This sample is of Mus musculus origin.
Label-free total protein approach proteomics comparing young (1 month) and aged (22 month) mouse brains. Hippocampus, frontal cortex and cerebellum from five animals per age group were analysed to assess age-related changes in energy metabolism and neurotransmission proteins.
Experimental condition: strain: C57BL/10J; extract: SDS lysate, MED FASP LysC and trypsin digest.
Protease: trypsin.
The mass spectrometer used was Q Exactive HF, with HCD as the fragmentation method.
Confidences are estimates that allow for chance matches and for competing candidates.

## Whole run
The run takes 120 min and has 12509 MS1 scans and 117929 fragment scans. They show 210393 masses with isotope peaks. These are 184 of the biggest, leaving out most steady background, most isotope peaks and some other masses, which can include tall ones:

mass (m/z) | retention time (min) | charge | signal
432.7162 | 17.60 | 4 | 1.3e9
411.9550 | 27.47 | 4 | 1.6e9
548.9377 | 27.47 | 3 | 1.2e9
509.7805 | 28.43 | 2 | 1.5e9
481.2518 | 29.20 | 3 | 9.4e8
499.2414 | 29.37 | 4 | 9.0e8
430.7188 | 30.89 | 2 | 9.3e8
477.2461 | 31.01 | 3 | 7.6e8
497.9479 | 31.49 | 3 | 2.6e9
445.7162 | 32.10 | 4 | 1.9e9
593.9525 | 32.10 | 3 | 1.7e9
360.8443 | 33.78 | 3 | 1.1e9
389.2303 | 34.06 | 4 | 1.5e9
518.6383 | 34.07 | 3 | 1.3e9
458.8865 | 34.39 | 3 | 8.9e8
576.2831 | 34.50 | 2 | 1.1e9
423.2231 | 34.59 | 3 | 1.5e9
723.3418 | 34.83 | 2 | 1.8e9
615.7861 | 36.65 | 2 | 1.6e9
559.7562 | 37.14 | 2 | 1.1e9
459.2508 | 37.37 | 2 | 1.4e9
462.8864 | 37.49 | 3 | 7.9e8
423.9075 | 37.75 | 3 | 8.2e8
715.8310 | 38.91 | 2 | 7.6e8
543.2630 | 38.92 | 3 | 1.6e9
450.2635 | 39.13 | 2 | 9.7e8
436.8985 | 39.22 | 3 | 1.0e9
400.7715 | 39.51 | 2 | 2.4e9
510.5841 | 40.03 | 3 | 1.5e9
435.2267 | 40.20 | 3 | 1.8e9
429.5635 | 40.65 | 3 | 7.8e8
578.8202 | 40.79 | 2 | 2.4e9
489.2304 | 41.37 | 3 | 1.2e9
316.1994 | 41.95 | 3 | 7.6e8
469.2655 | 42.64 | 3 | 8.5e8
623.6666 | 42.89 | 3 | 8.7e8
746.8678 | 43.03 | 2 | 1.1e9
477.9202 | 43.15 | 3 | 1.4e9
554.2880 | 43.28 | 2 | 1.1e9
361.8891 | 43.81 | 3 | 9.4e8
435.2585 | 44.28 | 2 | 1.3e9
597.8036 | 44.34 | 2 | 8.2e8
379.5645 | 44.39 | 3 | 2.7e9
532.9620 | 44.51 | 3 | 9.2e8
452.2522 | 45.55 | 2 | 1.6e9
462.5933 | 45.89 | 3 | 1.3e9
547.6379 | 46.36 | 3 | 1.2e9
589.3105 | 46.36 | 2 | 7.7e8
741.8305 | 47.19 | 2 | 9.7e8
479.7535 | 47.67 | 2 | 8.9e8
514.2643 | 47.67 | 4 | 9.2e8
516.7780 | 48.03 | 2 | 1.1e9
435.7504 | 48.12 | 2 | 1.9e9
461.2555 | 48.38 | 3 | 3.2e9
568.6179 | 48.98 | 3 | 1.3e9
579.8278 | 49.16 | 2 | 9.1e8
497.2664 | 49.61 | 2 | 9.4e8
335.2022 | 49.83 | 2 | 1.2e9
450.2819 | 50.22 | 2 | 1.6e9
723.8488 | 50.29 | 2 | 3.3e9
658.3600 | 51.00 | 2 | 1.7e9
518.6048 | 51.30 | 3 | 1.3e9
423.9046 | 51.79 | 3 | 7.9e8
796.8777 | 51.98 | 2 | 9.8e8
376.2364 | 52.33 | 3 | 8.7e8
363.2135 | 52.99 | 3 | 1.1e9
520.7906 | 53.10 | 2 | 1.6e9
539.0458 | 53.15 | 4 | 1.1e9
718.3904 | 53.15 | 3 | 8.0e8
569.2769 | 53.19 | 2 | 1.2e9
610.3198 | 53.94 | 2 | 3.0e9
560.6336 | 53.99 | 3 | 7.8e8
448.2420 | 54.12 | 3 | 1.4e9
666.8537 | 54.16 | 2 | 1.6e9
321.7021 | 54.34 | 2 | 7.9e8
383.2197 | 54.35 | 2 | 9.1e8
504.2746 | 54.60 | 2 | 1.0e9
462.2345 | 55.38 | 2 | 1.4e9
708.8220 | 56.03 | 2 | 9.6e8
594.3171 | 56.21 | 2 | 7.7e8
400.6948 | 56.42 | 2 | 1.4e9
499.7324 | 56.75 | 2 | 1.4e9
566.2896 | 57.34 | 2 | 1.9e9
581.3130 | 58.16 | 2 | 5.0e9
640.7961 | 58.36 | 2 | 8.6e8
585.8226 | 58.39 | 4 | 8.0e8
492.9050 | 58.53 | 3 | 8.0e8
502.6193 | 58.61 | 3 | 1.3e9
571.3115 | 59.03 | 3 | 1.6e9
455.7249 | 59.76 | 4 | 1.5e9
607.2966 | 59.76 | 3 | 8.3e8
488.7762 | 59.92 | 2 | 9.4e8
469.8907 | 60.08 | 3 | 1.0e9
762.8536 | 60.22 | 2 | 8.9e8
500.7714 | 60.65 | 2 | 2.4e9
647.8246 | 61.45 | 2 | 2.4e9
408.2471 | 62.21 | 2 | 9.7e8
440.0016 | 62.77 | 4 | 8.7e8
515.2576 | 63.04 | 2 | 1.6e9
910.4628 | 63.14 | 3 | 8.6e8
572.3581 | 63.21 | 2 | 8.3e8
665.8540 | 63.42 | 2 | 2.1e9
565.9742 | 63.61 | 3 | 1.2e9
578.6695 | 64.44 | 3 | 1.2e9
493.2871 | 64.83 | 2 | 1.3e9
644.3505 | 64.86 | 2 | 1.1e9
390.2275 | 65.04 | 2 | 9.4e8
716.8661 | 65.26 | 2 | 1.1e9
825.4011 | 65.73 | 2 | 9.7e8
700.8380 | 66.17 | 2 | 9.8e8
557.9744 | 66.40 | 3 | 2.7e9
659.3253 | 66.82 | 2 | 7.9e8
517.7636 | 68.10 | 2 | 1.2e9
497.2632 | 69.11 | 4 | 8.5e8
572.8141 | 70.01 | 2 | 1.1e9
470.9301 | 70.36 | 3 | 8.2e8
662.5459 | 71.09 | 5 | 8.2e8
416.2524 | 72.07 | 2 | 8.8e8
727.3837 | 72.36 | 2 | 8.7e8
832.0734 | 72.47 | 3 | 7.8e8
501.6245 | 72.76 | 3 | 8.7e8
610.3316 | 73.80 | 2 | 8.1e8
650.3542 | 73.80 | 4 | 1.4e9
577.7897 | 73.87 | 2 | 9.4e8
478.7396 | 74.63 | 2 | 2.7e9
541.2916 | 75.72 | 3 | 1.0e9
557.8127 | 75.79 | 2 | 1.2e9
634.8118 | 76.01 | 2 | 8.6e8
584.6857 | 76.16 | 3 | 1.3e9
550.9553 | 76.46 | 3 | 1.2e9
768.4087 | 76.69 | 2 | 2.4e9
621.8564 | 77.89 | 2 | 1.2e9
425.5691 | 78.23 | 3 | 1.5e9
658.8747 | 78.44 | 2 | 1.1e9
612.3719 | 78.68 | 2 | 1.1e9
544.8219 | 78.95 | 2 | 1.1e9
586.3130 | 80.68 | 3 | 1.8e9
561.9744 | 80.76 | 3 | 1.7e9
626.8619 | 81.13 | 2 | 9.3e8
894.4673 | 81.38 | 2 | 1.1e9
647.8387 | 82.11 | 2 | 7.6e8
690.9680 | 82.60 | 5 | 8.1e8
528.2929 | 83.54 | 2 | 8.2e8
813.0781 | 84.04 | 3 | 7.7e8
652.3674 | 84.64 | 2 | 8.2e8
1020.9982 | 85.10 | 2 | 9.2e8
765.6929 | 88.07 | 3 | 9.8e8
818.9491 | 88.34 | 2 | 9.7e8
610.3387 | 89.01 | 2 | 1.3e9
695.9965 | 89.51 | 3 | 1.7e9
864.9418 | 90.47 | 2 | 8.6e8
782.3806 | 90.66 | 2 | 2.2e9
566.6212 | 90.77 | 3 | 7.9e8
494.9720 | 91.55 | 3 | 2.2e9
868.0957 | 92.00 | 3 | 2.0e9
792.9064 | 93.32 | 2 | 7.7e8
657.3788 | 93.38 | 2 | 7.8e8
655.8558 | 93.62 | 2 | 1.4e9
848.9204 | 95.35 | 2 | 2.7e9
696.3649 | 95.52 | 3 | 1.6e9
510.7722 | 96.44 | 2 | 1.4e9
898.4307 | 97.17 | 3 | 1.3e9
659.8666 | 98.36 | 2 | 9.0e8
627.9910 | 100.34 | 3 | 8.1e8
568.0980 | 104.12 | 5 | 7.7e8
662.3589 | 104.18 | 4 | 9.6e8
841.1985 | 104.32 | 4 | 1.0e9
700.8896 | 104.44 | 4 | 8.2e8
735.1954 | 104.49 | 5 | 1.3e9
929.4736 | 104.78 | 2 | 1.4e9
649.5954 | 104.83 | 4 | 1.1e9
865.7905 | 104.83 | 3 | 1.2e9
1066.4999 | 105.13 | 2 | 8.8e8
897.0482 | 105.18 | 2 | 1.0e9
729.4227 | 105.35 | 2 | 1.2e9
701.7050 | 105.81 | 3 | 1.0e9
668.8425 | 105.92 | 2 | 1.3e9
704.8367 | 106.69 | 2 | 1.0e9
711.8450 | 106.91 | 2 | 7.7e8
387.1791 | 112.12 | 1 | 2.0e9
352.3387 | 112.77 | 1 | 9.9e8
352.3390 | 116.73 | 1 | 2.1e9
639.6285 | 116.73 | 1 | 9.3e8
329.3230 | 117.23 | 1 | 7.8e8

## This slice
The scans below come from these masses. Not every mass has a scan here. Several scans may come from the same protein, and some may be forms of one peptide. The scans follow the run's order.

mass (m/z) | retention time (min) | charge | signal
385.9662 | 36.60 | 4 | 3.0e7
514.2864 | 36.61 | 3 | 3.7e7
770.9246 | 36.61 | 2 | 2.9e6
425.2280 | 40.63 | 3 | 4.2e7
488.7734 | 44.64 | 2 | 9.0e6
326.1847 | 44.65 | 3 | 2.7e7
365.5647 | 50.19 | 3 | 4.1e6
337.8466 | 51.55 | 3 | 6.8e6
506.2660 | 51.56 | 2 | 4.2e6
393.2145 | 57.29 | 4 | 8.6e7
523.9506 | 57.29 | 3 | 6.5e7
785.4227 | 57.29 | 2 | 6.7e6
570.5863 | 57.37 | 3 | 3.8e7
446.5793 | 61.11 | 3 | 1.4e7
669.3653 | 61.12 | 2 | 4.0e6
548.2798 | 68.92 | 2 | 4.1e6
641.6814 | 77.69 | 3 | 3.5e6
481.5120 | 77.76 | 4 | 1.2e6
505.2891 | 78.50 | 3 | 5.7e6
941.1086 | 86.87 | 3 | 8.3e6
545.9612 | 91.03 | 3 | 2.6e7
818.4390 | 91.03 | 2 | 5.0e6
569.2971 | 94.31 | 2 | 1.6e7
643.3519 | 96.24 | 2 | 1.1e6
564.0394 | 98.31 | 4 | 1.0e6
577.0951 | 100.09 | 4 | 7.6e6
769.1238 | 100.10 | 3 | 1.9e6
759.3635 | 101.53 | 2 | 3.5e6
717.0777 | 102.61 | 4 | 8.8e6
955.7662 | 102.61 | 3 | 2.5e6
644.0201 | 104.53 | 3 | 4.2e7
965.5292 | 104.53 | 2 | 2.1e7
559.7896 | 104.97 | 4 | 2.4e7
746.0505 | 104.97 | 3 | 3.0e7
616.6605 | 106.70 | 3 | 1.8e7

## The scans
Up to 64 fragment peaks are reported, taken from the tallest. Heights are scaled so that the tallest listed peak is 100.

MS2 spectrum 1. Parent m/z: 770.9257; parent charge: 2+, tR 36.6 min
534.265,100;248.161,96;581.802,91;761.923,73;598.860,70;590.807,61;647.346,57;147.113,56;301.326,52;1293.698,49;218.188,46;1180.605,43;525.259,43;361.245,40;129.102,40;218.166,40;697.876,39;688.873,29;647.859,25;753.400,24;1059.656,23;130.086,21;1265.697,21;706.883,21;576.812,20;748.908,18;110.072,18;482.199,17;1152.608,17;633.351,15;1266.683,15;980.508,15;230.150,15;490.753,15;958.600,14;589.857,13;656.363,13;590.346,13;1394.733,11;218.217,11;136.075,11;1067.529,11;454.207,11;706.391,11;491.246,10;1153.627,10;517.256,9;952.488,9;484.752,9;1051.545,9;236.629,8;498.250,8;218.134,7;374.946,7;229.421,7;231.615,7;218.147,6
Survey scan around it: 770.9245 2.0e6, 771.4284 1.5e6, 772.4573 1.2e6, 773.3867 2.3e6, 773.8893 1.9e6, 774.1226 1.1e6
Call: GATDHTQRLSIITK
Conf.: 99%
From: Cytoplasmic dynein 1 heavy chain 1 (Dync1h1, Q9JHU4)
Fragment assignments:
imm(H) 110.072
y1-H2O 129.102
y1-NH3 130.086
y1 147.113
y2-H2O 230.150
y2 248.161
y3 361.245
a5 454.207
b5 482.199
b9++ 490.753
b10-H2O++ 525.259
b10++ 534.265
b11-H2O++ 581.802
y10-H2O++ 589.857
y10-NH3++ 590.346
b11++ 590.807
y10++ 598.860
b12++ 647.346
y11-NH3++ 647.859
y11++ 656.363
b13-H2O++ 688.873
b13++ 697.876
y12++ 706.883
p-H2O++ 761.923
y8 958.600
b9 980.508
y9 1059.656
b10 1067.529
a11 1152.608
b11 1180.605
a12 1265.697
b12 1293.698
b13 1394.733

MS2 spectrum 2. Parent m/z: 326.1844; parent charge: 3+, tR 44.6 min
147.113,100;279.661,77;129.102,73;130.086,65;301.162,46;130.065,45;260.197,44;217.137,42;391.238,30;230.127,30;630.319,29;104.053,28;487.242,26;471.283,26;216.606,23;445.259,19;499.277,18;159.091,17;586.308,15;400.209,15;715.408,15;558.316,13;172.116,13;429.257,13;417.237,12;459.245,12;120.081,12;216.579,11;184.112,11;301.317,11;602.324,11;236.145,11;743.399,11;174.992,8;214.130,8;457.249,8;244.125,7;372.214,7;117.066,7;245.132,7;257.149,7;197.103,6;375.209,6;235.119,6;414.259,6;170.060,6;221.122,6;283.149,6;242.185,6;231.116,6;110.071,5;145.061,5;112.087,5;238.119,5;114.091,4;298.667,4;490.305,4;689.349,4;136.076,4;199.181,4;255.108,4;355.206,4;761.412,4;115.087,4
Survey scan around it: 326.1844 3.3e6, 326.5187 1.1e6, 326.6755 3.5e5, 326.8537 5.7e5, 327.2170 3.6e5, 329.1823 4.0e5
Call: SGRWVMLK
Conf.: 99%
From: Cytoplasmic dynein 1 heavy chain 1 (Dync1h1, Q9JHU4)
Fragment assignments:
imm(M) 104.053
imm(R-NH3) 112.087
a2 117.066
y1-H2O 129.102
y1-NH3 130.086
b2 145.061
y1 147.113
imm(W) 159.091
b4-H2O++ 235.119
y2-H2O 242.185
b4++ 244.125
y2 260.197
b3-H2O 283.149
b3 301.162
y3 391.238
int(GRW) 400.209
y7++ 445.259
a4 459.245
b4 487.242
y4 490.305
int(GRWV) 499.277
a5 558.316
b5 586.308

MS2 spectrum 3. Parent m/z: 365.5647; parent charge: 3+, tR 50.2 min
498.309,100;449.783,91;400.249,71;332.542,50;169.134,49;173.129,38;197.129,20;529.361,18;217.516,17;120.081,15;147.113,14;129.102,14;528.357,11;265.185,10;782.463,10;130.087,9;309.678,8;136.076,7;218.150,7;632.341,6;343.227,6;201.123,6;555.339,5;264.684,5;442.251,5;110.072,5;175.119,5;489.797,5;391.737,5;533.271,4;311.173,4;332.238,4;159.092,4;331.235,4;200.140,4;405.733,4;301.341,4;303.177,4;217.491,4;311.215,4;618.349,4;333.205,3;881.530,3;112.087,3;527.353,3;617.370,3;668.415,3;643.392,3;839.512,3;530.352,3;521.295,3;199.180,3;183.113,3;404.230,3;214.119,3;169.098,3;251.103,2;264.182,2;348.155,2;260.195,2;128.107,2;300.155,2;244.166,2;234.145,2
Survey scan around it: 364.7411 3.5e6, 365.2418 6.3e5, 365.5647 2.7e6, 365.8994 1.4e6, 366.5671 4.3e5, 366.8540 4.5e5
Call: VPVNLLRAGR
Conf.: 99%
From: Cytoplasmic dynein 1 heavy chain 1 (Dync1h1, Q9JHU4)
Fragment assignments:
imm(R-NH3) 112.087
a2 169.134
y1 175.119
b2 197.129
int(VN) 214.119
y3 303.177
int(PVN) 311.173
y9+++ 332.542
y6++ 343.227
y7-NH3++ 391.737
y7++ 400.249
y4-NH3 442.251
y8++ 449.783
y9-NH3++ 489.797
y9++ 498.309
y5-NH3 555.339
y6-NH3 668.415
y7-NH3 782.463
y8-NH3 881.530

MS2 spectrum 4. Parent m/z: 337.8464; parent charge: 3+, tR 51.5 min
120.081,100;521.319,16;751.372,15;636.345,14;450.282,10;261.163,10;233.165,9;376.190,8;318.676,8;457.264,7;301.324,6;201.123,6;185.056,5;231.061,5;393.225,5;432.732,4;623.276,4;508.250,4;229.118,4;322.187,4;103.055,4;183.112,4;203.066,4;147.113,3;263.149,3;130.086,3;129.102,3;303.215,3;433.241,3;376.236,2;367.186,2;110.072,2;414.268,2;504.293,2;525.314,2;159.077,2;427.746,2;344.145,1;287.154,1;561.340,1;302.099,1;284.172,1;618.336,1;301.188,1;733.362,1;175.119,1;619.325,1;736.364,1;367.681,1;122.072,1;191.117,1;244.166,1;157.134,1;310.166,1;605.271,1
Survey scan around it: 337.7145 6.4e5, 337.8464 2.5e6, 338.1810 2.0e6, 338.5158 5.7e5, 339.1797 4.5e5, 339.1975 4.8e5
Call: FLDDAFRK
Conf.: 99%
From: Cytoplasmic dynein 1 heavy chain 1 (Dync1h1, Q9JHU4)
Fragment assignments:
imm(F) 120.081
y1-H2O 129.102
y1-NH3 130.086
y1 147.113
int(LD-CO) 201.123
int(DD-CO) 203.066
int(LD) 229.118
int(DD) 231.061
a2 233.165
b2 261.163
int(DDA) 302.099
y2 303.215
y5-NH3++ 310.166
y5++ 318.676
int(LDD) 344.145
y6-H2O++ 367.186
y6-NH3++ 367.681
b3 376.190
y7++ 432.732
y3 450.282
y4-NH3 504.293
y4 521.319
y5-H2O 618.336
y5-NH3 619.325
y5 636.345
y6-H2O 733.362
y6 751.372

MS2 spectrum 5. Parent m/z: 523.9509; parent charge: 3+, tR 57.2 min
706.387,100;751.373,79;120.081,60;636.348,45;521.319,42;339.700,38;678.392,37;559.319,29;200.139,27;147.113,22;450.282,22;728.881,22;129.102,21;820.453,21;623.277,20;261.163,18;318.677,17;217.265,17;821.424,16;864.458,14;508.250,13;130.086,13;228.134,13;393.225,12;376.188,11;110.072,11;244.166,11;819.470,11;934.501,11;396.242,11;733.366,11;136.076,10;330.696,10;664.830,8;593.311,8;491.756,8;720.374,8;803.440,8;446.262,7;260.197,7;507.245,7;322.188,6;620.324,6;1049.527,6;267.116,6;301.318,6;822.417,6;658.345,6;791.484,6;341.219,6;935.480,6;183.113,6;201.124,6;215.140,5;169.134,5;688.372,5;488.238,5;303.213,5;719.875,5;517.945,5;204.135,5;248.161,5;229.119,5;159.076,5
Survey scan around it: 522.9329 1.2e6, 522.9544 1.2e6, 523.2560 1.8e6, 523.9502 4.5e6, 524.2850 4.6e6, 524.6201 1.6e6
Against scan 4, the neutral mass is about 558.31 Da heavier. The peaks in common include scan 4's y1, y2, y3, y4, y5, y5++ and y6. Moved by the same mass: scan 4's b2 to 819.470 (b7 here), b3 to 934.501 (b8 here).
Call: ITRTSFLDDAFRK
Conf.: 99%
From: Cytoplasmic dynein 1 heavy chain 1 (Dync1h1, Q9JHU4)
Fragment assignments:
imm(F) 120.081
y1-H2O 129.102
y1-NH3 130.086
y1 147.113
int(LD-CO) 201.124
b2 215.140
b4-NH3++ 228.134
int(LD) 229.119
y4++ 261.163
y2 303.213
y5++ 318.677
y6++ 376.188
y3 450.282
p-H2O+++ 517.945
y4 521.319
b5 559.319
y5 636.348
a6 678.392
b6-H2O 688.372
b6 706.387
y12-H2O++ 719.875
y12-NH3++ 720.374
y12++ 728.881
y6-H2O 733.366
y6 751.373
b7 819.470
y7 864.458
b8 934.501
b9 1049.527

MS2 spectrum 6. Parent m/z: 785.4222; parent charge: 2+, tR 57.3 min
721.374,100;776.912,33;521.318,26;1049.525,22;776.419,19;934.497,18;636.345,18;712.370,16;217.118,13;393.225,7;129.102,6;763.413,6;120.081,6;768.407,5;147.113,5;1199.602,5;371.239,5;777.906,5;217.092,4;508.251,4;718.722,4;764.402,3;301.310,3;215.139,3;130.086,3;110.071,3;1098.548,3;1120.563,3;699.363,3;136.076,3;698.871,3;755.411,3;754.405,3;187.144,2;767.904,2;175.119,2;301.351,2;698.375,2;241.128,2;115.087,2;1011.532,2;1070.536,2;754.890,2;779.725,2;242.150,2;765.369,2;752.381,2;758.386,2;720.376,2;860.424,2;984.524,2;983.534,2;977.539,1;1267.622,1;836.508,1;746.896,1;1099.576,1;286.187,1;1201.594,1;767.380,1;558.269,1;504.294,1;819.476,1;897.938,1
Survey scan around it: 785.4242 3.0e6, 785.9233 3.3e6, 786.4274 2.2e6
Same neutral mass as scan 5, in a different charge state and at about the same time. Shared peaks include that scan's b2, b7, b8, b9, y1, y4 and y5.
Call: ITRTSFLDDAFRK
Conf.: 99%
From: Cytoplasmic dynein 1 heavy chain 1 (Dync1h1, Q9JHU4)
Fragment assignments:
imm(F) 120.081
y1-H2O 129.102
y1-NH3 130.086
y1 147.113
a2 187.144
b2 215.139
y2-NH3 286.187
b3 371.239
y4-NH3 504.294
y4 521.318
y5 636.345
b12++ 712.370
p-H2O++ 776.419
p-NH3++ 776.912
b7 819.476
b8 934.497
y8 1011.532
b9 1049.525
y9 1098.548
b10 1120.563
y10 1199.602
b11 1267.622

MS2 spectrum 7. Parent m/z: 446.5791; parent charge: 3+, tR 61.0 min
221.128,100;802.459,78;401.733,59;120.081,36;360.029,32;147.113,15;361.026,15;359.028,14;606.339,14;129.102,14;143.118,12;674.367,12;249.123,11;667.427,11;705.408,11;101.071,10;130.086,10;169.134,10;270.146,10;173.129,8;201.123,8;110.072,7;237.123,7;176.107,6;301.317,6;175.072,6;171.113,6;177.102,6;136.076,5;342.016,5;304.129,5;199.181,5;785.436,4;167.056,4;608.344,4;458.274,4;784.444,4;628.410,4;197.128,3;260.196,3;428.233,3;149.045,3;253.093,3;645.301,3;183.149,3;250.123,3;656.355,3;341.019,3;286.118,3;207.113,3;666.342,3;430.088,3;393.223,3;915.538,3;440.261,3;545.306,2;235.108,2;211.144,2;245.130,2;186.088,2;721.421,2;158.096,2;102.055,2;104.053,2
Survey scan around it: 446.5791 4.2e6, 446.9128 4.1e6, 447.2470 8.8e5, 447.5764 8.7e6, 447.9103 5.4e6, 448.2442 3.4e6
Call: TFSSIPVSRICK
Conf.: 99%
From: Cytoplasmic dynein 1 heavy chain 1 (Dync1h1, Q9JHU4)
Fragment assignments:
imm(F) 120.081
y1-H2O 129.102
y1-NH3 130.086
y1 147.113
int(PV-CO) 169.134
int(SI-CO) 173.129
int(SS) 175.072
int(IP-CO) 183.149
int(PV) 197.128
int(SI) 201.123
int(FS-CO) 207.113
int(IP) 211.144
a2 221.128
int(FS) 235.108
b2 249.123
y2 250.123
y7-NH3++ 393.223
y7++ 401.733
int(PVSR) 440.261
y8++ 458.274
y10++ 545.306
y5 606.339
int(PVSRIC) 656.355
y6 705.408
y7-H2O 784.444
y7-NH3 785.436
y7 802.459
y8 915.538

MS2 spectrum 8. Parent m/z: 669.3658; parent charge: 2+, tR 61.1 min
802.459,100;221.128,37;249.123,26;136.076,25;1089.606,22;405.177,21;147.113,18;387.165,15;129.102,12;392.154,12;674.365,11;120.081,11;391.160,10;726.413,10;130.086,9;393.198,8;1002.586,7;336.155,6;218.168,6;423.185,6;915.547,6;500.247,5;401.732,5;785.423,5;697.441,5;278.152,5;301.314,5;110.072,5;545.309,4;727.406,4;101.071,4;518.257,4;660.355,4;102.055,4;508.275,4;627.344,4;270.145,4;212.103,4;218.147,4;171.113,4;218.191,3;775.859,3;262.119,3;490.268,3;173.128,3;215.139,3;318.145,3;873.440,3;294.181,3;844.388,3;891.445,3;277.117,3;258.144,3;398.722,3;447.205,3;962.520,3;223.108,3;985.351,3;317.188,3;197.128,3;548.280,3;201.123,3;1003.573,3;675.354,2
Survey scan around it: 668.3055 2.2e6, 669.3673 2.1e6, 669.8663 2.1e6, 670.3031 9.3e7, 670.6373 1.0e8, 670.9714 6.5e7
The same neutral mass as scan 7, in a different charge state and at about the same time. Recurring here: that scan's b2, y1, y7, y7++, y8 and y10++.
Call: TFSSIPVSRICK
Conf.: 90%
From: Cytoplasmic dynein 1 heavy chain 1 (Dync1h1, Q9JHU4)
Fragment assignments:
imm(F) 120.081
y1-H2O 129.102
y1-NH3 130.086
y1 147.113
int(SI-CO) 173.128
int(PV) 197.128
int(SI) 201.123
a2 221.128
b2 249.123
b3-H2O 318.145
b3 336.155
y7++ 401.732
b4-H2O 405.177
b4 423.185
b5-H2O 518.257
y10++ 545.309
p-H2O++ 660.355
y7 802.459
y8 915.547
y9 1002.586
y10 1089.606

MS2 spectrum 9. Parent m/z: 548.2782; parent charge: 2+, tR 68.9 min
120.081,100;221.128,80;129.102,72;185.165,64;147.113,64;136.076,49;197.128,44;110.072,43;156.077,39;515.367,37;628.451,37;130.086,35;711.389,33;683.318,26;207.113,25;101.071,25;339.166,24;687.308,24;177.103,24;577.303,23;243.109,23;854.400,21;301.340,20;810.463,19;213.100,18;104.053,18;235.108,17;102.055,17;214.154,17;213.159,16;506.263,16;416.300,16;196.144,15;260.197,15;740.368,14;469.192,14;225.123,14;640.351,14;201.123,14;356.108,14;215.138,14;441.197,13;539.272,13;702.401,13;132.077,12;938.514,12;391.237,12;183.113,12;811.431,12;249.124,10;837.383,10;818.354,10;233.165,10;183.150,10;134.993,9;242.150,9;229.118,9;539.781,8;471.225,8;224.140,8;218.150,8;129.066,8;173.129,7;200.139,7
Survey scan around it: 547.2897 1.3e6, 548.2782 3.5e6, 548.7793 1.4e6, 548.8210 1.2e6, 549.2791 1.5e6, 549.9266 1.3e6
Call: QLNYADMLK
Conf.: 99%
From: Cytoplasmic dynein 1 heavy chain 1 (Dync1h1, Q9JHU4)
Fragment assignments:
a1 101.071
imm(M) 104.053
y1-H2O 129.102
y1-NH3 130.086
imm(Y) 136.076
y1 147.113
a2 214.154
b2-H2O 224.140
b2-NH3 225.123
b2 242.150
y2 260.197
b3-NH3 339.166
y3 391.237
y4 506.263
p-H2O++ 539.272
y5 577.303
b6-H2O 687.308
y6 740.368
b7-H2O 818.354
y7-NH3 837.383
y7 854.400

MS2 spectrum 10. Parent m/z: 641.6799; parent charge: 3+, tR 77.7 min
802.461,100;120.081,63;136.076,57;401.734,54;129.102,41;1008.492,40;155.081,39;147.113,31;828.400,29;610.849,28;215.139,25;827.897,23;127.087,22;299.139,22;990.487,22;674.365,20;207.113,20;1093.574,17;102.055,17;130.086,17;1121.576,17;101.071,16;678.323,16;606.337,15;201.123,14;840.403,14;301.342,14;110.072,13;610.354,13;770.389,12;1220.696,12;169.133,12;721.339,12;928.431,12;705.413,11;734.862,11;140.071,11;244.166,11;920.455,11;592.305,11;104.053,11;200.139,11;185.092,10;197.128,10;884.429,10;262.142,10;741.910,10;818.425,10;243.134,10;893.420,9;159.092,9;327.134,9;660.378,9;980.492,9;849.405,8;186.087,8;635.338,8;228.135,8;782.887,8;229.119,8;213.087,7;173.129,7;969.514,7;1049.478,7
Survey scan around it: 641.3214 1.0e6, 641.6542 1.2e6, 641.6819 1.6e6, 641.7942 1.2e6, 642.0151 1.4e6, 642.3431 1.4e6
Compared with scan 8, the neutral mass is about 585.30 Da heavier. Recurring here: scan 8's y1, y7 and y7++. Moved by the same mass: scan 8's b4 to 1008.492 (b9 here).
Call: ANMLRTFSSIPVSRICK
Conf.: 90%
From: Cytoplasmic dynein 1 heavy chain 1 (Dync1h1, Q9JHU4)
Fragment assignments:
imm(M) 104.053
imm(F) 120.081
y1-H2O 129.102
y1-NH3 130.086
y1 147.113
b2 186.087
y7++ 401.734
y5 606.337
y6 705.413
y7 802.461
a9 980.492
b9-H2O 990.487
b9 1008.492
b10 1121.576

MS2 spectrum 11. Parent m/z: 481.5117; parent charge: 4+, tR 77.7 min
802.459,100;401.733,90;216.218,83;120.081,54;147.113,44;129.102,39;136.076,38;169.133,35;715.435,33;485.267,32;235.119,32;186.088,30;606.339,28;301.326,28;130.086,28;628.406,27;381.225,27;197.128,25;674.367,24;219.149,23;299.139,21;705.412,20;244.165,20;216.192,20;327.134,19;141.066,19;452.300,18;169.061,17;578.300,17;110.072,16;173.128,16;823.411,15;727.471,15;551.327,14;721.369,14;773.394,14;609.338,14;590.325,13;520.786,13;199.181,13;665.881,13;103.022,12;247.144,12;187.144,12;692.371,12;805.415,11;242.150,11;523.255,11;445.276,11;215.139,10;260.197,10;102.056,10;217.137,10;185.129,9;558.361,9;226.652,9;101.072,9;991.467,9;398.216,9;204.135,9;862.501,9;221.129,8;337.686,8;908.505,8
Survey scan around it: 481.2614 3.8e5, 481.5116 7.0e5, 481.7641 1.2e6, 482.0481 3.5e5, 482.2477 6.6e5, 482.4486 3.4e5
The same neutral mass as scan 10, in a different charge state and at about the same time. Shared peaks include scan 10's b2, y1, y5, y6, y7 and y7++.
Call: ANMLRTFSSIPVSRICK
Conf.: 90%
From: Cytoplasmic dynein 1 heavy chain 1 (Dync1h1, Q9JHU4)
Fragment assignments:
imm(F) 120.081
y1-H2O 129.102
y1-NH3 130.086
y1 147.113
b2-NH3 169.061
b2 186.088
y7++ 401.733
y5 606.339
y6 705.412
y7 802.459
b9-NH3 991.467

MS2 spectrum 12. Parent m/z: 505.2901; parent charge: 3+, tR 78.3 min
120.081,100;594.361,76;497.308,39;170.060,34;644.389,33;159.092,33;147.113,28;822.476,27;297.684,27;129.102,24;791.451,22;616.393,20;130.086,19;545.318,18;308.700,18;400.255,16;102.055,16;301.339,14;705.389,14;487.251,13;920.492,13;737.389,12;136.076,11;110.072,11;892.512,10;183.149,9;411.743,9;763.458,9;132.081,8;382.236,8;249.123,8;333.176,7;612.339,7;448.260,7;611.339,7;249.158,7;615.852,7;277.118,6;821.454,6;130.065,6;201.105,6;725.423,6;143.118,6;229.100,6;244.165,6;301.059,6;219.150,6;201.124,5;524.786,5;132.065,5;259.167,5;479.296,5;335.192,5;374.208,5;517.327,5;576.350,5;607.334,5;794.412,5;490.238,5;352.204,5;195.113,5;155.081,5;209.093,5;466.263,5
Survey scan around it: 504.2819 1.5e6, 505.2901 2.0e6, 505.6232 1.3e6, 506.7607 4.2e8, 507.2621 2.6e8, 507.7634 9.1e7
Call: AGRIFVFEPPPGVK
Conf.: 99%
From: Cytoplasmic dynein 1 heavy chain 1 (Dync1h1, Q9JHU4)
Fragment assignments:
imm(E) 102.055
imm(F) 120.081
y1-H2O 129.102
y1-NH3 130.086
y1 147.113
int(PG) 155.081
int(PP) 195.113
int(FE-CO) 249.123
y5++ 249.158
int(FE) 277.118
y6++ 297.684
y4 400.255
y5 497.308
a5 517.327
b5 545.318
y6 594.361
a6 616.393
b6 644.389
y7-H2O 705.389
a7 763.458
b7 791.451
b8 920.492

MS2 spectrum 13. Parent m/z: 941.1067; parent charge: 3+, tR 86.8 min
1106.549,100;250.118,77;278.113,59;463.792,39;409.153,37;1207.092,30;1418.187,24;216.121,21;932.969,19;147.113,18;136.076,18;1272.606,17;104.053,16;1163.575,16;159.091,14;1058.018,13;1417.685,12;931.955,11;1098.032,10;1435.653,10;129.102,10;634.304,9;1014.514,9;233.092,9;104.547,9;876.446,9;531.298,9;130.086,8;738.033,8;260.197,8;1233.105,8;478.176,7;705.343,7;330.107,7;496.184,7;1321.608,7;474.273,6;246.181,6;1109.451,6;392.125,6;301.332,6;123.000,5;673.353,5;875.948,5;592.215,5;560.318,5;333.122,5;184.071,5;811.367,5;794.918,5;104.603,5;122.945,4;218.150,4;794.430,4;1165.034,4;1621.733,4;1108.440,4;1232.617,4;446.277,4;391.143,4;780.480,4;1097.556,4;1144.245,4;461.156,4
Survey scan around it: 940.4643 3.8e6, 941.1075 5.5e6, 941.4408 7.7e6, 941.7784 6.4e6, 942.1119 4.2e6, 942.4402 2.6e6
Call: NYMSNPSYNYEIVNRASLACGPMVK
Conf.: 99%
From: Cytoplasmic dynein 1 heavy chain 1 (Dync1h1, Q9JHU4)
Fragment assignments:
imm(M) 104.053
y1-H2O 129.102
y1-NH3 130.086
imm(Y) 136.076
y1 147.113
y2 246.181
a2 250.118
b2 278.113
int(MSN) 333.122
b3-H2O 391.143
b3-NH3 392.125
b3 409.153
y4 474.273
b4-H2O 478.176
b4 496.184
y5 531.298
b5-H2O 592.215
y6 634.304
y13++ 673.353
y7 705.343
y15++ 794.430
y16++ 875.948
y16++ 13C 876.446
y17++ 932.969
y18++ 1014.514
y19++ 1058.018
y20-H2O++ 1097.556
y20-NH3++ 1098.032
y20++ 1106.549
y21++ 1163.575
y22++ 1207.092
y23++ 1272.606

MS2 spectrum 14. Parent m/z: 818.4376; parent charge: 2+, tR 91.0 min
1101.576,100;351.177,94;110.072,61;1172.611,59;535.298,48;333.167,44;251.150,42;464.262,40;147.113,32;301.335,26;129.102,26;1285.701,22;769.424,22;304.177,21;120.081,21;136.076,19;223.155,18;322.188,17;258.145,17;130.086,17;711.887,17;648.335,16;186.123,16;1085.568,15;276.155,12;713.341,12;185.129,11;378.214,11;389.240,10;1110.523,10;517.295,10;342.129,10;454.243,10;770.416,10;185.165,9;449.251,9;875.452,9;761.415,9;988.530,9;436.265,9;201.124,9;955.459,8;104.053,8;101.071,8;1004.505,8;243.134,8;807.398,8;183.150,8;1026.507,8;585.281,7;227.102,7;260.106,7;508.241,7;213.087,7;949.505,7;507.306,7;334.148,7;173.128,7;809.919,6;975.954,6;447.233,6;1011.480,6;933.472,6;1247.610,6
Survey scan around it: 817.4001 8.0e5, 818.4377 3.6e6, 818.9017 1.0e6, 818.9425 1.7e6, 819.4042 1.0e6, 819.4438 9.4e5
Call: NVHLAPGWLMQLEK
Conf.: 99%
From: Cytoplasmic dynein 1 heavy chain 1 (Dync1h1, Q9JHU4)
Fragment assignments:
imm(Q) 101.071
imm(M) 104.053
imm(H) 110.072
y1-H2O 129.102
y1-NH3 130.086
y1 147.113
int(LA) 185.129
a2 186.123
int(HL-CO) 223.155
int(LE) 243.134
int(HL) 251.150
y2-H2O 258.145
int(MQ) 260.106
y2 276.155
int(HLA) 322.188
b3-H2O 333.167
b3-NH3 334.148
b3 351.177
y3 389.240
a4 436.265
b4-NH3 447.233
int(PGWL) 454.243
b4 464.262
a5 507.306
y4 517.295
b5 535.298
int(PGWLM) 585.281
y5 648.335
y12++ 711.887
int(PGWLMQ) 713.341
y6 761.415
p-NH3++ 809.919
b8 875.452
b9 988.530
y9 1101.576
y10 1172.611
y11 1285.701

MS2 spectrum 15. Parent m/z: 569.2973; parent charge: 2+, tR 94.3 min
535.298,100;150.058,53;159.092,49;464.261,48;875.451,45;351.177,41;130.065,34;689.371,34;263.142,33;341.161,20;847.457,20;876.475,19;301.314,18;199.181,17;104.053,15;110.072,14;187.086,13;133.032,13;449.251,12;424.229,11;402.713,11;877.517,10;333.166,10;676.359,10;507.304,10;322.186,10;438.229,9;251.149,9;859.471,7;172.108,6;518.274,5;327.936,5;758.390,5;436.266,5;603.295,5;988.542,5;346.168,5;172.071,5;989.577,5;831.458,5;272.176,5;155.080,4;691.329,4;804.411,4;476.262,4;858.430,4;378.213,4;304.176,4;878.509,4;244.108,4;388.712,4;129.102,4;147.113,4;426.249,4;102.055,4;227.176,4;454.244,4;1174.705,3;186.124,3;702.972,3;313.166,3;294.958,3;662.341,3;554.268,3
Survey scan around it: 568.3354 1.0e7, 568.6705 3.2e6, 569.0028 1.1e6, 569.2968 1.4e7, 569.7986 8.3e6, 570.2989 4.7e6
Compared with scan 14, the neutral mass is about 498.28 Da lighter. The peaks in common include scan 14's b3, b4, b5, b8 and b9. Shifted by that mass: that scan's y5 to 150.058 (y1 here), y6 to 263.142 (y2 here), y9 to 603.295 (y5 here).
Call: NVHLAPGWLM
Conf.: 99%
From: Cytoplasmic dynein 1 heavy chain 1 (Dync1h1, Q9JHU4)
Fragment assignments:
imm(M) 104.053
imm(H) 110.072
y1 150.058
int(PG) 155.080
imm(W) 159.092
a2 186.124
int(GW) 244.108
int(HL) 251.149
y2 263.142
int(HLA) 322.186
b3-H2O 333.166
int(PGW) 341.161
b3 351.177
a4 436.266
b8++ 438.229
int(PGWL) 454.244
b4 464.261
a5 507.304
b5-NH3 518.274
b5 535.298
y5 603.295
b7 689.371
a8 847.457
b8-NH3 858.430
b8 875.451
b9 988.542

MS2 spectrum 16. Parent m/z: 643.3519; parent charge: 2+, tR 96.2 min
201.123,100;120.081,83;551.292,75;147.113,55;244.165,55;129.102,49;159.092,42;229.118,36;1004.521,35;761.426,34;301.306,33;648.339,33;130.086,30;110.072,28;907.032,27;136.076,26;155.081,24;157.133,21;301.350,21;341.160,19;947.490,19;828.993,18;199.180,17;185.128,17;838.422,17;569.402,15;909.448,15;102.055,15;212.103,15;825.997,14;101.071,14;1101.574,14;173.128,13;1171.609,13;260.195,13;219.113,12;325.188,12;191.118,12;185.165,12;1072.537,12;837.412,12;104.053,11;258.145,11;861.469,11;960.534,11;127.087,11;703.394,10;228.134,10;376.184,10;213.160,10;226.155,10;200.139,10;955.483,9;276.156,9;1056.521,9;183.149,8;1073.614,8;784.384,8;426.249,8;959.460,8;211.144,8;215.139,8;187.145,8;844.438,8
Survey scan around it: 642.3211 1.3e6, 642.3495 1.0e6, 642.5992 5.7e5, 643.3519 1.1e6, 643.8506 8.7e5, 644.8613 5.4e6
Compared with scan 14, this peptide measures about 350.17 Da lighter. Recurring here: that scan's y1, y2, y5, y6 and y9. Shifted by that mass: that scan's b5 to 185.128 (b2 here).
Call: LAPGWLMQLEK
Conf.: 99%
From: Cytoplasmic dynein 1 heavy chain 1 (Dync1h1, Q9JHU4)
Fragment assignments:
imm(Q) 101.071
imm(E) 102.055
imm(M) 104.053
y1-H2O 129.102
y1-NH3 130.086
y1 147.113
a2 157.133
imm(W) 159.092
b2 185.128
y2-H2O 258.145
y2 276.156
int(PGW) 341.160
y9++ 551.292
y5 648.339
y6 761.426
y8 1004.521
y9 1101.574

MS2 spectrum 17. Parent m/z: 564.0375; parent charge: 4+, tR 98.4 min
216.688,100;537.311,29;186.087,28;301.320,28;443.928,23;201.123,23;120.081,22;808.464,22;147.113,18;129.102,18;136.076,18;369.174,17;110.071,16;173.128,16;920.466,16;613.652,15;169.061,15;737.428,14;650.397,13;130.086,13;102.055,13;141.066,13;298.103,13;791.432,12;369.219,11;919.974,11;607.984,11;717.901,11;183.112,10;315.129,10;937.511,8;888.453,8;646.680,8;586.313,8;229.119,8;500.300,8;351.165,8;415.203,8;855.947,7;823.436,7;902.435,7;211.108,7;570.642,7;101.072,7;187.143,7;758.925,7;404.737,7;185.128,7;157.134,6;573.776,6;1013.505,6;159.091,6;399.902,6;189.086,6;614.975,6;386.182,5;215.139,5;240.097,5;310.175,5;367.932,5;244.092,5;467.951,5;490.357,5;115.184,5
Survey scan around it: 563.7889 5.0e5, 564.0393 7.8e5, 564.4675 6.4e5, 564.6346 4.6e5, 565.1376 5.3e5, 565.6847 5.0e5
Call: ANEVEQM(+15.99)IRDLEASIARYK as its M+1 isotope
Conf.: 50%
Alternative assignments: ANEVEQ(+0.98)M(+15.99)IRDLEASIARYK 45%
Deamidation and a 13C precursor both add about 1 Da.
From: Cytoplasmic dynein 1 heavy chain 1 (Dync1h1, Q9JHU4)
Fragment assignments under the best match:
imm(Q) 101.072
imm(E) 102.055
y1-H2O 129.102
y1-NH3 130.086
imm(Y) 136.076
y1 147.113
b2-NH3 169.061
b2 186.087
b3-NH3 298.103
y2 310.175
b3 315.129
y6++ 369.219
y7++ 404.737
y4 537.311
y14+++ 570.642
y15+++ 613.652
y16+++ 646.680
y5 650.397
y12++ 717.901
y6 737.428
y13++ 791.432
y7 808.464
y15++ 919.974
y8 937.511

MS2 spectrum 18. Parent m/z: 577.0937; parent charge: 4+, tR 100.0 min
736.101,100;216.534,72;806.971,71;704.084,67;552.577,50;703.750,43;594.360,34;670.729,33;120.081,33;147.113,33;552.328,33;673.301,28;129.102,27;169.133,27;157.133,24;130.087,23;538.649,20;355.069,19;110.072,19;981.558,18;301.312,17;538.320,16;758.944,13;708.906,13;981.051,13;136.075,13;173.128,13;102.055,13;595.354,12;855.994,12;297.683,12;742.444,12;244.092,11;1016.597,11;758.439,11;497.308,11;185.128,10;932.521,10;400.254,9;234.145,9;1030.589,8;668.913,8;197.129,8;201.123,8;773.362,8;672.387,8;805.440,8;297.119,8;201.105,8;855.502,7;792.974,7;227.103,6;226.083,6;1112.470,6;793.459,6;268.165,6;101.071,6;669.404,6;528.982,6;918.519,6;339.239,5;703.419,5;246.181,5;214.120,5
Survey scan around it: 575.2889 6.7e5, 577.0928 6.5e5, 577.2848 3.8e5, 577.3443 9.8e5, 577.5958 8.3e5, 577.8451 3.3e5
Compared with scan 12, this peptide measures about 791.50 Da heavier. Shared peaks include that scan's y1, y4, y5, y6 and y6++.
Call: VPVNLLRAGRIFVFEPPPGVK
Conf.: 90%
From: Cytoplasmic dynein 1 heavy chain 1 (Dync1h1, Q9JHU4)
Fragment assignments:
imm(E) 102.055
imm(F) 120.081
y1-H2O 129.102
y1-NH3 130.087
y1 147.113
a2 169.133
b2 197.129
y2 246.181
y6++ 297.683
y4 400.254
y5 497.308
y20++++ 552.328
y20++++ 13C 552.577
y6 594.360
b12++ 668.913
y18+++ 670.729
y19+++ 703.750
y19+++ 13C 704.084
y20+++ 736.101
b19++ 1030.589

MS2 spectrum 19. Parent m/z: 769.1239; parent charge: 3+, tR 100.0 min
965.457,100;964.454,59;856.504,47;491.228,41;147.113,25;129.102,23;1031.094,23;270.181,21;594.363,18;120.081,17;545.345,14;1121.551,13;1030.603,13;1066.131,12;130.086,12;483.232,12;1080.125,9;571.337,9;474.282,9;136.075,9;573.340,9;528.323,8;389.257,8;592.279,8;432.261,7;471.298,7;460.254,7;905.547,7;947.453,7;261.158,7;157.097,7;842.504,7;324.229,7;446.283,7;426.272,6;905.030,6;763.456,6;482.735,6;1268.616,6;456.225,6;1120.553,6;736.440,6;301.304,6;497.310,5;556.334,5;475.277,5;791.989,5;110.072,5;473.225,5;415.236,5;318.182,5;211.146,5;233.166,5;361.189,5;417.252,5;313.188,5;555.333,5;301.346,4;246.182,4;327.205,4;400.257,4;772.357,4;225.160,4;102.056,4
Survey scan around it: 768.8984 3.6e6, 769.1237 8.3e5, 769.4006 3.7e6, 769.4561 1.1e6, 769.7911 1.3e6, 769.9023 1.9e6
Same neutral mass as scan 18, in a different charge state and at about the same time. Recurring here: that scan's b19++, y1, y2, y4, y5 and y6.
Call: VPVNLLRAGRIFVFEPPPGVK
Conf.: 90%
From: Cytoplasmic dynein 1 heavy chain 1 (Dync1h1, Q9JHU4)
Fragment assignments:
imm(E) 102.056
imm(F) 120.081
y1-H2O 129.102
y1-NH3 130.086
y1 147.113
y2 246.182
int(VNL) 327.205
y4 400.257
int(GRIF) 474.282
y5 497.310
y6 594.363
p-NH3+++ 763.456
b14++ 791.989
b15++ 856.504
b16++ 905.030
b19++ 1030.603
b20++ 1080.125

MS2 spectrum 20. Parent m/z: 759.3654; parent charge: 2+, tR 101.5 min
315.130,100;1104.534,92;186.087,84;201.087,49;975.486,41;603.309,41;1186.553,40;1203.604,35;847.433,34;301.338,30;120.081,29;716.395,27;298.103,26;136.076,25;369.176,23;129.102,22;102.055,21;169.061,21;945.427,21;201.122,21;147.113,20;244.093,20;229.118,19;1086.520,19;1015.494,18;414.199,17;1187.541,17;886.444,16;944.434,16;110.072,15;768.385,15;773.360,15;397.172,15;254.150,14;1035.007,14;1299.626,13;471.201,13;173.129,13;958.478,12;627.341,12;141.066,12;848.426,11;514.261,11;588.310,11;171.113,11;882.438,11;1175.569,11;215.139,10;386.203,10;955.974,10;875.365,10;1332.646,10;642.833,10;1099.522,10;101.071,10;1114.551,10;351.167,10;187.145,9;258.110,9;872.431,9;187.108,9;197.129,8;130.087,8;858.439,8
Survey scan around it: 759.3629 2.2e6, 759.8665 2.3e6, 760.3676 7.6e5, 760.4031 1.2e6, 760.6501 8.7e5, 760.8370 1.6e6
Call: ANEVEQMIRDLEA
Conf.: 99%
From: Cytoplasmic dynein 1 heavy chain 1 (Dync1h1, Q9JHU4)
Fragment assignments:
imm(Q) 101.071
imm(E) 102.055
b2-NH3 169.061
b2 186.087
y2-H2O 201.087
int(EV-CO) 201.122
int(EV) 229.118
int(NE) 244.093
int(EQ) 258.110
b3-NH3 298.103
b3 315.130
a4 386.203
b4-NH3 397.172
b4 414.199
int(RDLE) 514.261
y5 603.309
y6 716.395
y7 847.433
y8 975.486
y9-H2O 1086.520
y9 1104.534
b10 1186.553
y10 1203.604
b11 1299.626
y11 1332.646

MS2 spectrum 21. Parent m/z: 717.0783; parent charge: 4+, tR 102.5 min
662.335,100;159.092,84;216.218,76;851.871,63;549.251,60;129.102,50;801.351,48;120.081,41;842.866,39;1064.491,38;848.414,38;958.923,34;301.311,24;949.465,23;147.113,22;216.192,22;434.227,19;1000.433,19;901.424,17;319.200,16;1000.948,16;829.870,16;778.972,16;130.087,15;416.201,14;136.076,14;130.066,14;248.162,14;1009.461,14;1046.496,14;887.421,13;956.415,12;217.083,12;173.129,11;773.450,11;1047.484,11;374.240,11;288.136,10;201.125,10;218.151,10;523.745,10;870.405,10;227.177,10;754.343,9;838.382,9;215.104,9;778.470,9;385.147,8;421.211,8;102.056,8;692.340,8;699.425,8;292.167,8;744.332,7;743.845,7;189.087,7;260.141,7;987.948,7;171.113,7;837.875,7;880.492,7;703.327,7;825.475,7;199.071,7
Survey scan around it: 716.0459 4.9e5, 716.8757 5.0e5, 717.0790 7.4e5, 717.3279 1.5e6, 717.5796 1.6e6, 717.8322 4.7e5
Call: KYEFGESDLRSACDTVDTWLDDTAK
Conf.: 99%
From: Cytoplasmic dynein 1 heavy chain 1 (Dync1h1, Q9JHU4)
Fragment assignments:
imm(E) 102.056
imm(F) 120.081
y1-H2O 129.102
y1-NH3 130.087
imm(Y) 136.076
y1 147.113
imm(W) 159.092
int(ES-CO) 189.087
int(ES-H2O) 199.071
y2-NH3 201.125
int(VD) 215.104
int(ES) 217.083
y2 218.151
int(TW-CO) 260.141
int(TW) 288.136
b2 292.167
y3 319.200
y7-NH3++ 416.201
b3 421.211
y4 434.227
y9-H2O++ 523.745
y5 549.251
y6 662.335
b12++ 692.340
b13++ 743.845
b6 754.343
b14++ 801.351
b15-H2O++ 842.866
y7 848.414
b15++ 851.871
b16++ 901.424
y8 949.465
b8 956.415
b17++ 958.923
b18-H2O++ 1000.433
b18-NH3++ 1000.948
b18++ 1009.461
y9-H2O 1046.496
y9-NH3 1047.484
y9 1064.491

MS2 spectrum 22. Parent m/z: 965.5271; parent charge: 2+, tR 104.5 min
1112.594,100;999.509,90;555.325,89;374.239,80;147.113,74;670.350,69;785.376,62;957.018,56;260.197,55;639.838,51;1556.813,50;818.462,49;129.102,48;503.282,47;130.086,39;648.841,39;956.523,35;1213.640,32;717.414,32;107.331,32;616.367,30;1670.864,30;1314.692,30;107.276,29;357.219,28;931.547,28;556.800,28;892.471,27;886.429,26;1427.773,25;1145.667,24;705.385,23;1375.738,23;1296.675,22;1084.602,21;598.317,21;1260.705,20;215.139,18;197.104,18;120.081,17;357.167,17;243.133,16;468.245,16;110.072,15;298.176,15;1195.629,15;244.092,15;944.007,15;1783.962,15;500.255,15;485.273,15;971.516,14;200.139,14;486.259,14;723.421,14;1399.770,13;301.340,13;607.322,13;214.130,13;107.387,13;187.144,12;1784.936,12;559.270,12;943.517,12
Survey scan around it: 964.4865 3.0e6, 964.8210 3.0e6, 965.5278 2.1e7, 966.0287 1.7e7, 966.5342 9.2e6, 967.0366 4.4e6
Call: GRILDDDTIITTLENLK
Conf.: 99%
From: Cytoplasmic dynein 1 heavy chain 1 (Dync1h1, Q9JHU4)
Fragment assignments:
y1-H2O 129.102
y1-NH3 130.086
y1 147.113
int(TI-CO) 187.144
b2-NH3 197.104
b2 214.130
int(TI) 215.139
int(LE) 243.133
int(EN) 244.092
y2 260.197
y3 374.239
y4-H2O 485.273
y4-NH3 486.259
b9++ 500.255
y4 503.282
b5 555.325
b10++ 556.800
b11-H2O++ 598.317
b11++ 607.322
y5 616.367
b12-H2O++ 648.841
b6 670.350
b13-H2O++ 705.385
y6 717.414
b7 785.376
y7 818.462
b8 886.429
b16++ 892.471
y8 931.547
p-H2O++ 956.523
p-NH3++ 957.018
a9 971.516
b9 999.509
a10 1084.602
b10 1112.594
y10 1145.667
b11-H2O 1195.629
b11 1213.640
y11 1260.705
b12-H2O 1296.675
b12 1314.692
y12 1375.738
a13 1399.770
b13 1427.773
b14 1556.813
b15 1670.864
b16 1783.962

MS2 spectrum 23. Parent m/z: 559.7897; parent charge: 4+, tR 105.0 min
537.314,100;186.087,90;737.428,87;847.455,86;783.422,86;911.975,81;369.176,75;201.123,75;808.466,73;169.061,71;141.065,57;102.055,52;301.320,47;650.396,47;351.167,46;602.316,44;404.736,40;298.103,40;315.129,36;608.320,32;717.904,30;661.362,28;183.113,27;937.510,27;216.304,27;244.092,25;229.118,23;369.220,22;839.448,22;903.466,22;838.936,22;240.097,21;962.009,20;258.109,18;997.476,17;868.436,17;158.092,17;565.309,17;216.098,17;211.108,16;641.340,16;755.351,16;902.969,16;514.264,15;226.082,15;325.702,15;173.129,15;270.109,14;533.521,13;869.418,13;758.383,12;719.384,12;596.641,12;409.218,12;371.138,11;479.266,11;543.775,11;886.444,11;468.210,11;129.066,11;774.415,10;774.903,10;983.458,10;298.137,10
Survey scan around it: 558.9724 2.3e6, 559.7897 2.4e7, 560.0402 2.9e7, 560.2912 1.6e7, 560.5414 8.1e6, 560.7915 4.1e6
Call: ANEVEQMIRDLEASIARYK
Conf.: 99%
From: Cytoplasmic dynein 1 heavy chain 1 (Dync1h1, Q9JHU4)
Fragment assignments:
imm(E) 102.055
a2 158.092
b2-NH3 169.061
int(SI-CO) 173.129
int(SI-H2O) 183.113
b2 186.087
int(SI) 201.123
int(EV-H2O) 211.108
int(NE-CO) 216.098
int(NE-H2O) 226.082
int(EV) 229.118
int(EQ-H2O) 240.097
int(NE) 244.092
int(EQ) 258.109
b3-NH3 298.103
b3 315.129
y5++ 325.702
y6++ 369.220
y7++ 404.736
int(RDLE) 514.264
y4 537.314
y14+++ 565.309
y15+++ 608.320
y16+++ 641.340
y5 650.396
y11++ 661.362
y12++ 717.904
y6 737.428
y13-H2O++ 774.415
y13++ 783.422
y7 808.466
y14-NH3++ 838.936
y14++ 847.455
y15-H2O++ 902.969
y15-NH3++ 903.466
y15++ 911.975
y8 937.510

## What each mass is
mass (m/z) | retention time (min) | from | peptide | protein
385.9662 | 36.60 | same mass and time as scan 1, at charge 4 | GATDHTQRLSIITK | Dync1h1
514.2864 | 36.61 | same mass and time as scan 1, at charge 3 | GATDHTQRLSIITK | Dync1h1
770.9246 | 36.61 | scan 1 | GATDHTQRLSIITK | Dync1h1
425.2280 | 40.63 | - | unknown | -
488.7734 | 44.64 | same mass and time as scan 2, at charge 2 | SGRWVMLK | Dync1h1
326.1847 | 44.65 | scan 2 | SGRWVMLK | Dync1h1
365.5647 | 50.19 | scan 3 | VPVNLLRAGR | Dync1h1
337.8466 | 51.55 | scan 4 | FLDDAFRK | Dync1h1
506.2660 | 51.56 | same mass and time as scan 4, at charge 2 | FLDDAFRK | Dync1h1
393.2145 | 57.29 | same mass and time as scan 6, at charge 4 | ITRTSFLDDAFRK | Dync1h1
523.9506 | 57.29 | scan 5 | ITRTSFLDDAFRK | Dync1h1
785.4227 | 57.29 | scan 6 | ITRTSFLDDAFRK | Dync1h1
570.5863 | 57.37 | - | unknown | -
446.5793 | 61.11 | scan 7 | TFSSIPVSRICK | Dync1h1
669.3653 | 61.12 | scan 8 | TFSSIPVSRICK | Dync1h1
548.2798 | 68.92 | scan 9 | QLNYADMLK | Dync1h1
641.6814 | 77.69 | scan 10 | ANMLRTFSSIPVSRICK | Dync1h1
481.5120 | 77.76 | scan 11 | ANMLRTFSSIPVSRICK | Dync1h1
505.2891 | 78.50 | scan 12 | AGRIFVFEPPPGVK | Dync1h1
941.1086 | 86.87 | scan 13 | NYMSNPSYNYEIVNRASLACGPMVK | Dync1h1
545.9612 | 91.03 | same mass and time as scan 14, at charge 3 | NVHLAPGWLMQLEK | Dync1h1
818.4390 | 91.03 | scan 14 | NVHLAPGWLMQLEK | Dync1h1
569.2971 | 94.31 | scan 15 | NVHLAPGWLM | Dync1h1
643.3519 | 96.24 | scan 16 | LAPGWLMQLEK | Dync1h1
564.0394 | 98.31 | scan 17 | ANEVEQM(+15.99)IRDLEASIARYK as its M+1 isotope (uncertain) | Dync1h1
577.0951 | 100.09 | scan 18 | VPVNLLRAGRIFVFEPPPGVK | Dync1h1
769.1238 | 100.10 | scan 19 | VPVNLLRAGRIFVFEPPPGVK | Dync1h1
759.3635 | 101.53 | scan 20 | ANEVEQMIRDLEA | Dync1h1
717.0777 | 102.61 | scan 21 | KYEFGESDLRSACDTVDTWLDDTAK | Dync1h1
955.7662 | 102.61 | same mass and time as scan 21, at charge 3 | KYEFGESDLRSACDTVDTWLDDTAK | Dync1h1
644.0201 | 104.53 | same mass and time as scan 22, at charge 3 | GRILDDDTIITTLENLK | Dync1h1
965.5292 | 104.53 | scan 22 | GRILDDDTIITTLENLK | Dync1h1
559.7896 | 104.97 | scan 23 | ANEVEQMIRDLEASIARYK | Dync1h1
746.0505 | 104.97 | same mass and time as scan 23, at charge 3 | ANEVEQMIRDLEASIARYK | Dync1h1
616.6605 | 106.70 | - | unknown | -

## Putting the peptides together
- Scans 1, 2, 3, 4, 5, 6, 7, 8, 9, 10, 11, 12, 13, 14, 15, 16, 17, 18, 19, 20, 21, 22 and 23: 18 peptides of Cytoplasmic dynein 1 heavy chain 1 (Dync1h1, Q9JHU4). These scans cover residues 3368-3392, 3397-3405, 3428-3446, 3607-3619, 3756-3772, 3846-3859, 4088-4109, 4132-4169 and 4202-4226 of its 4644 residues.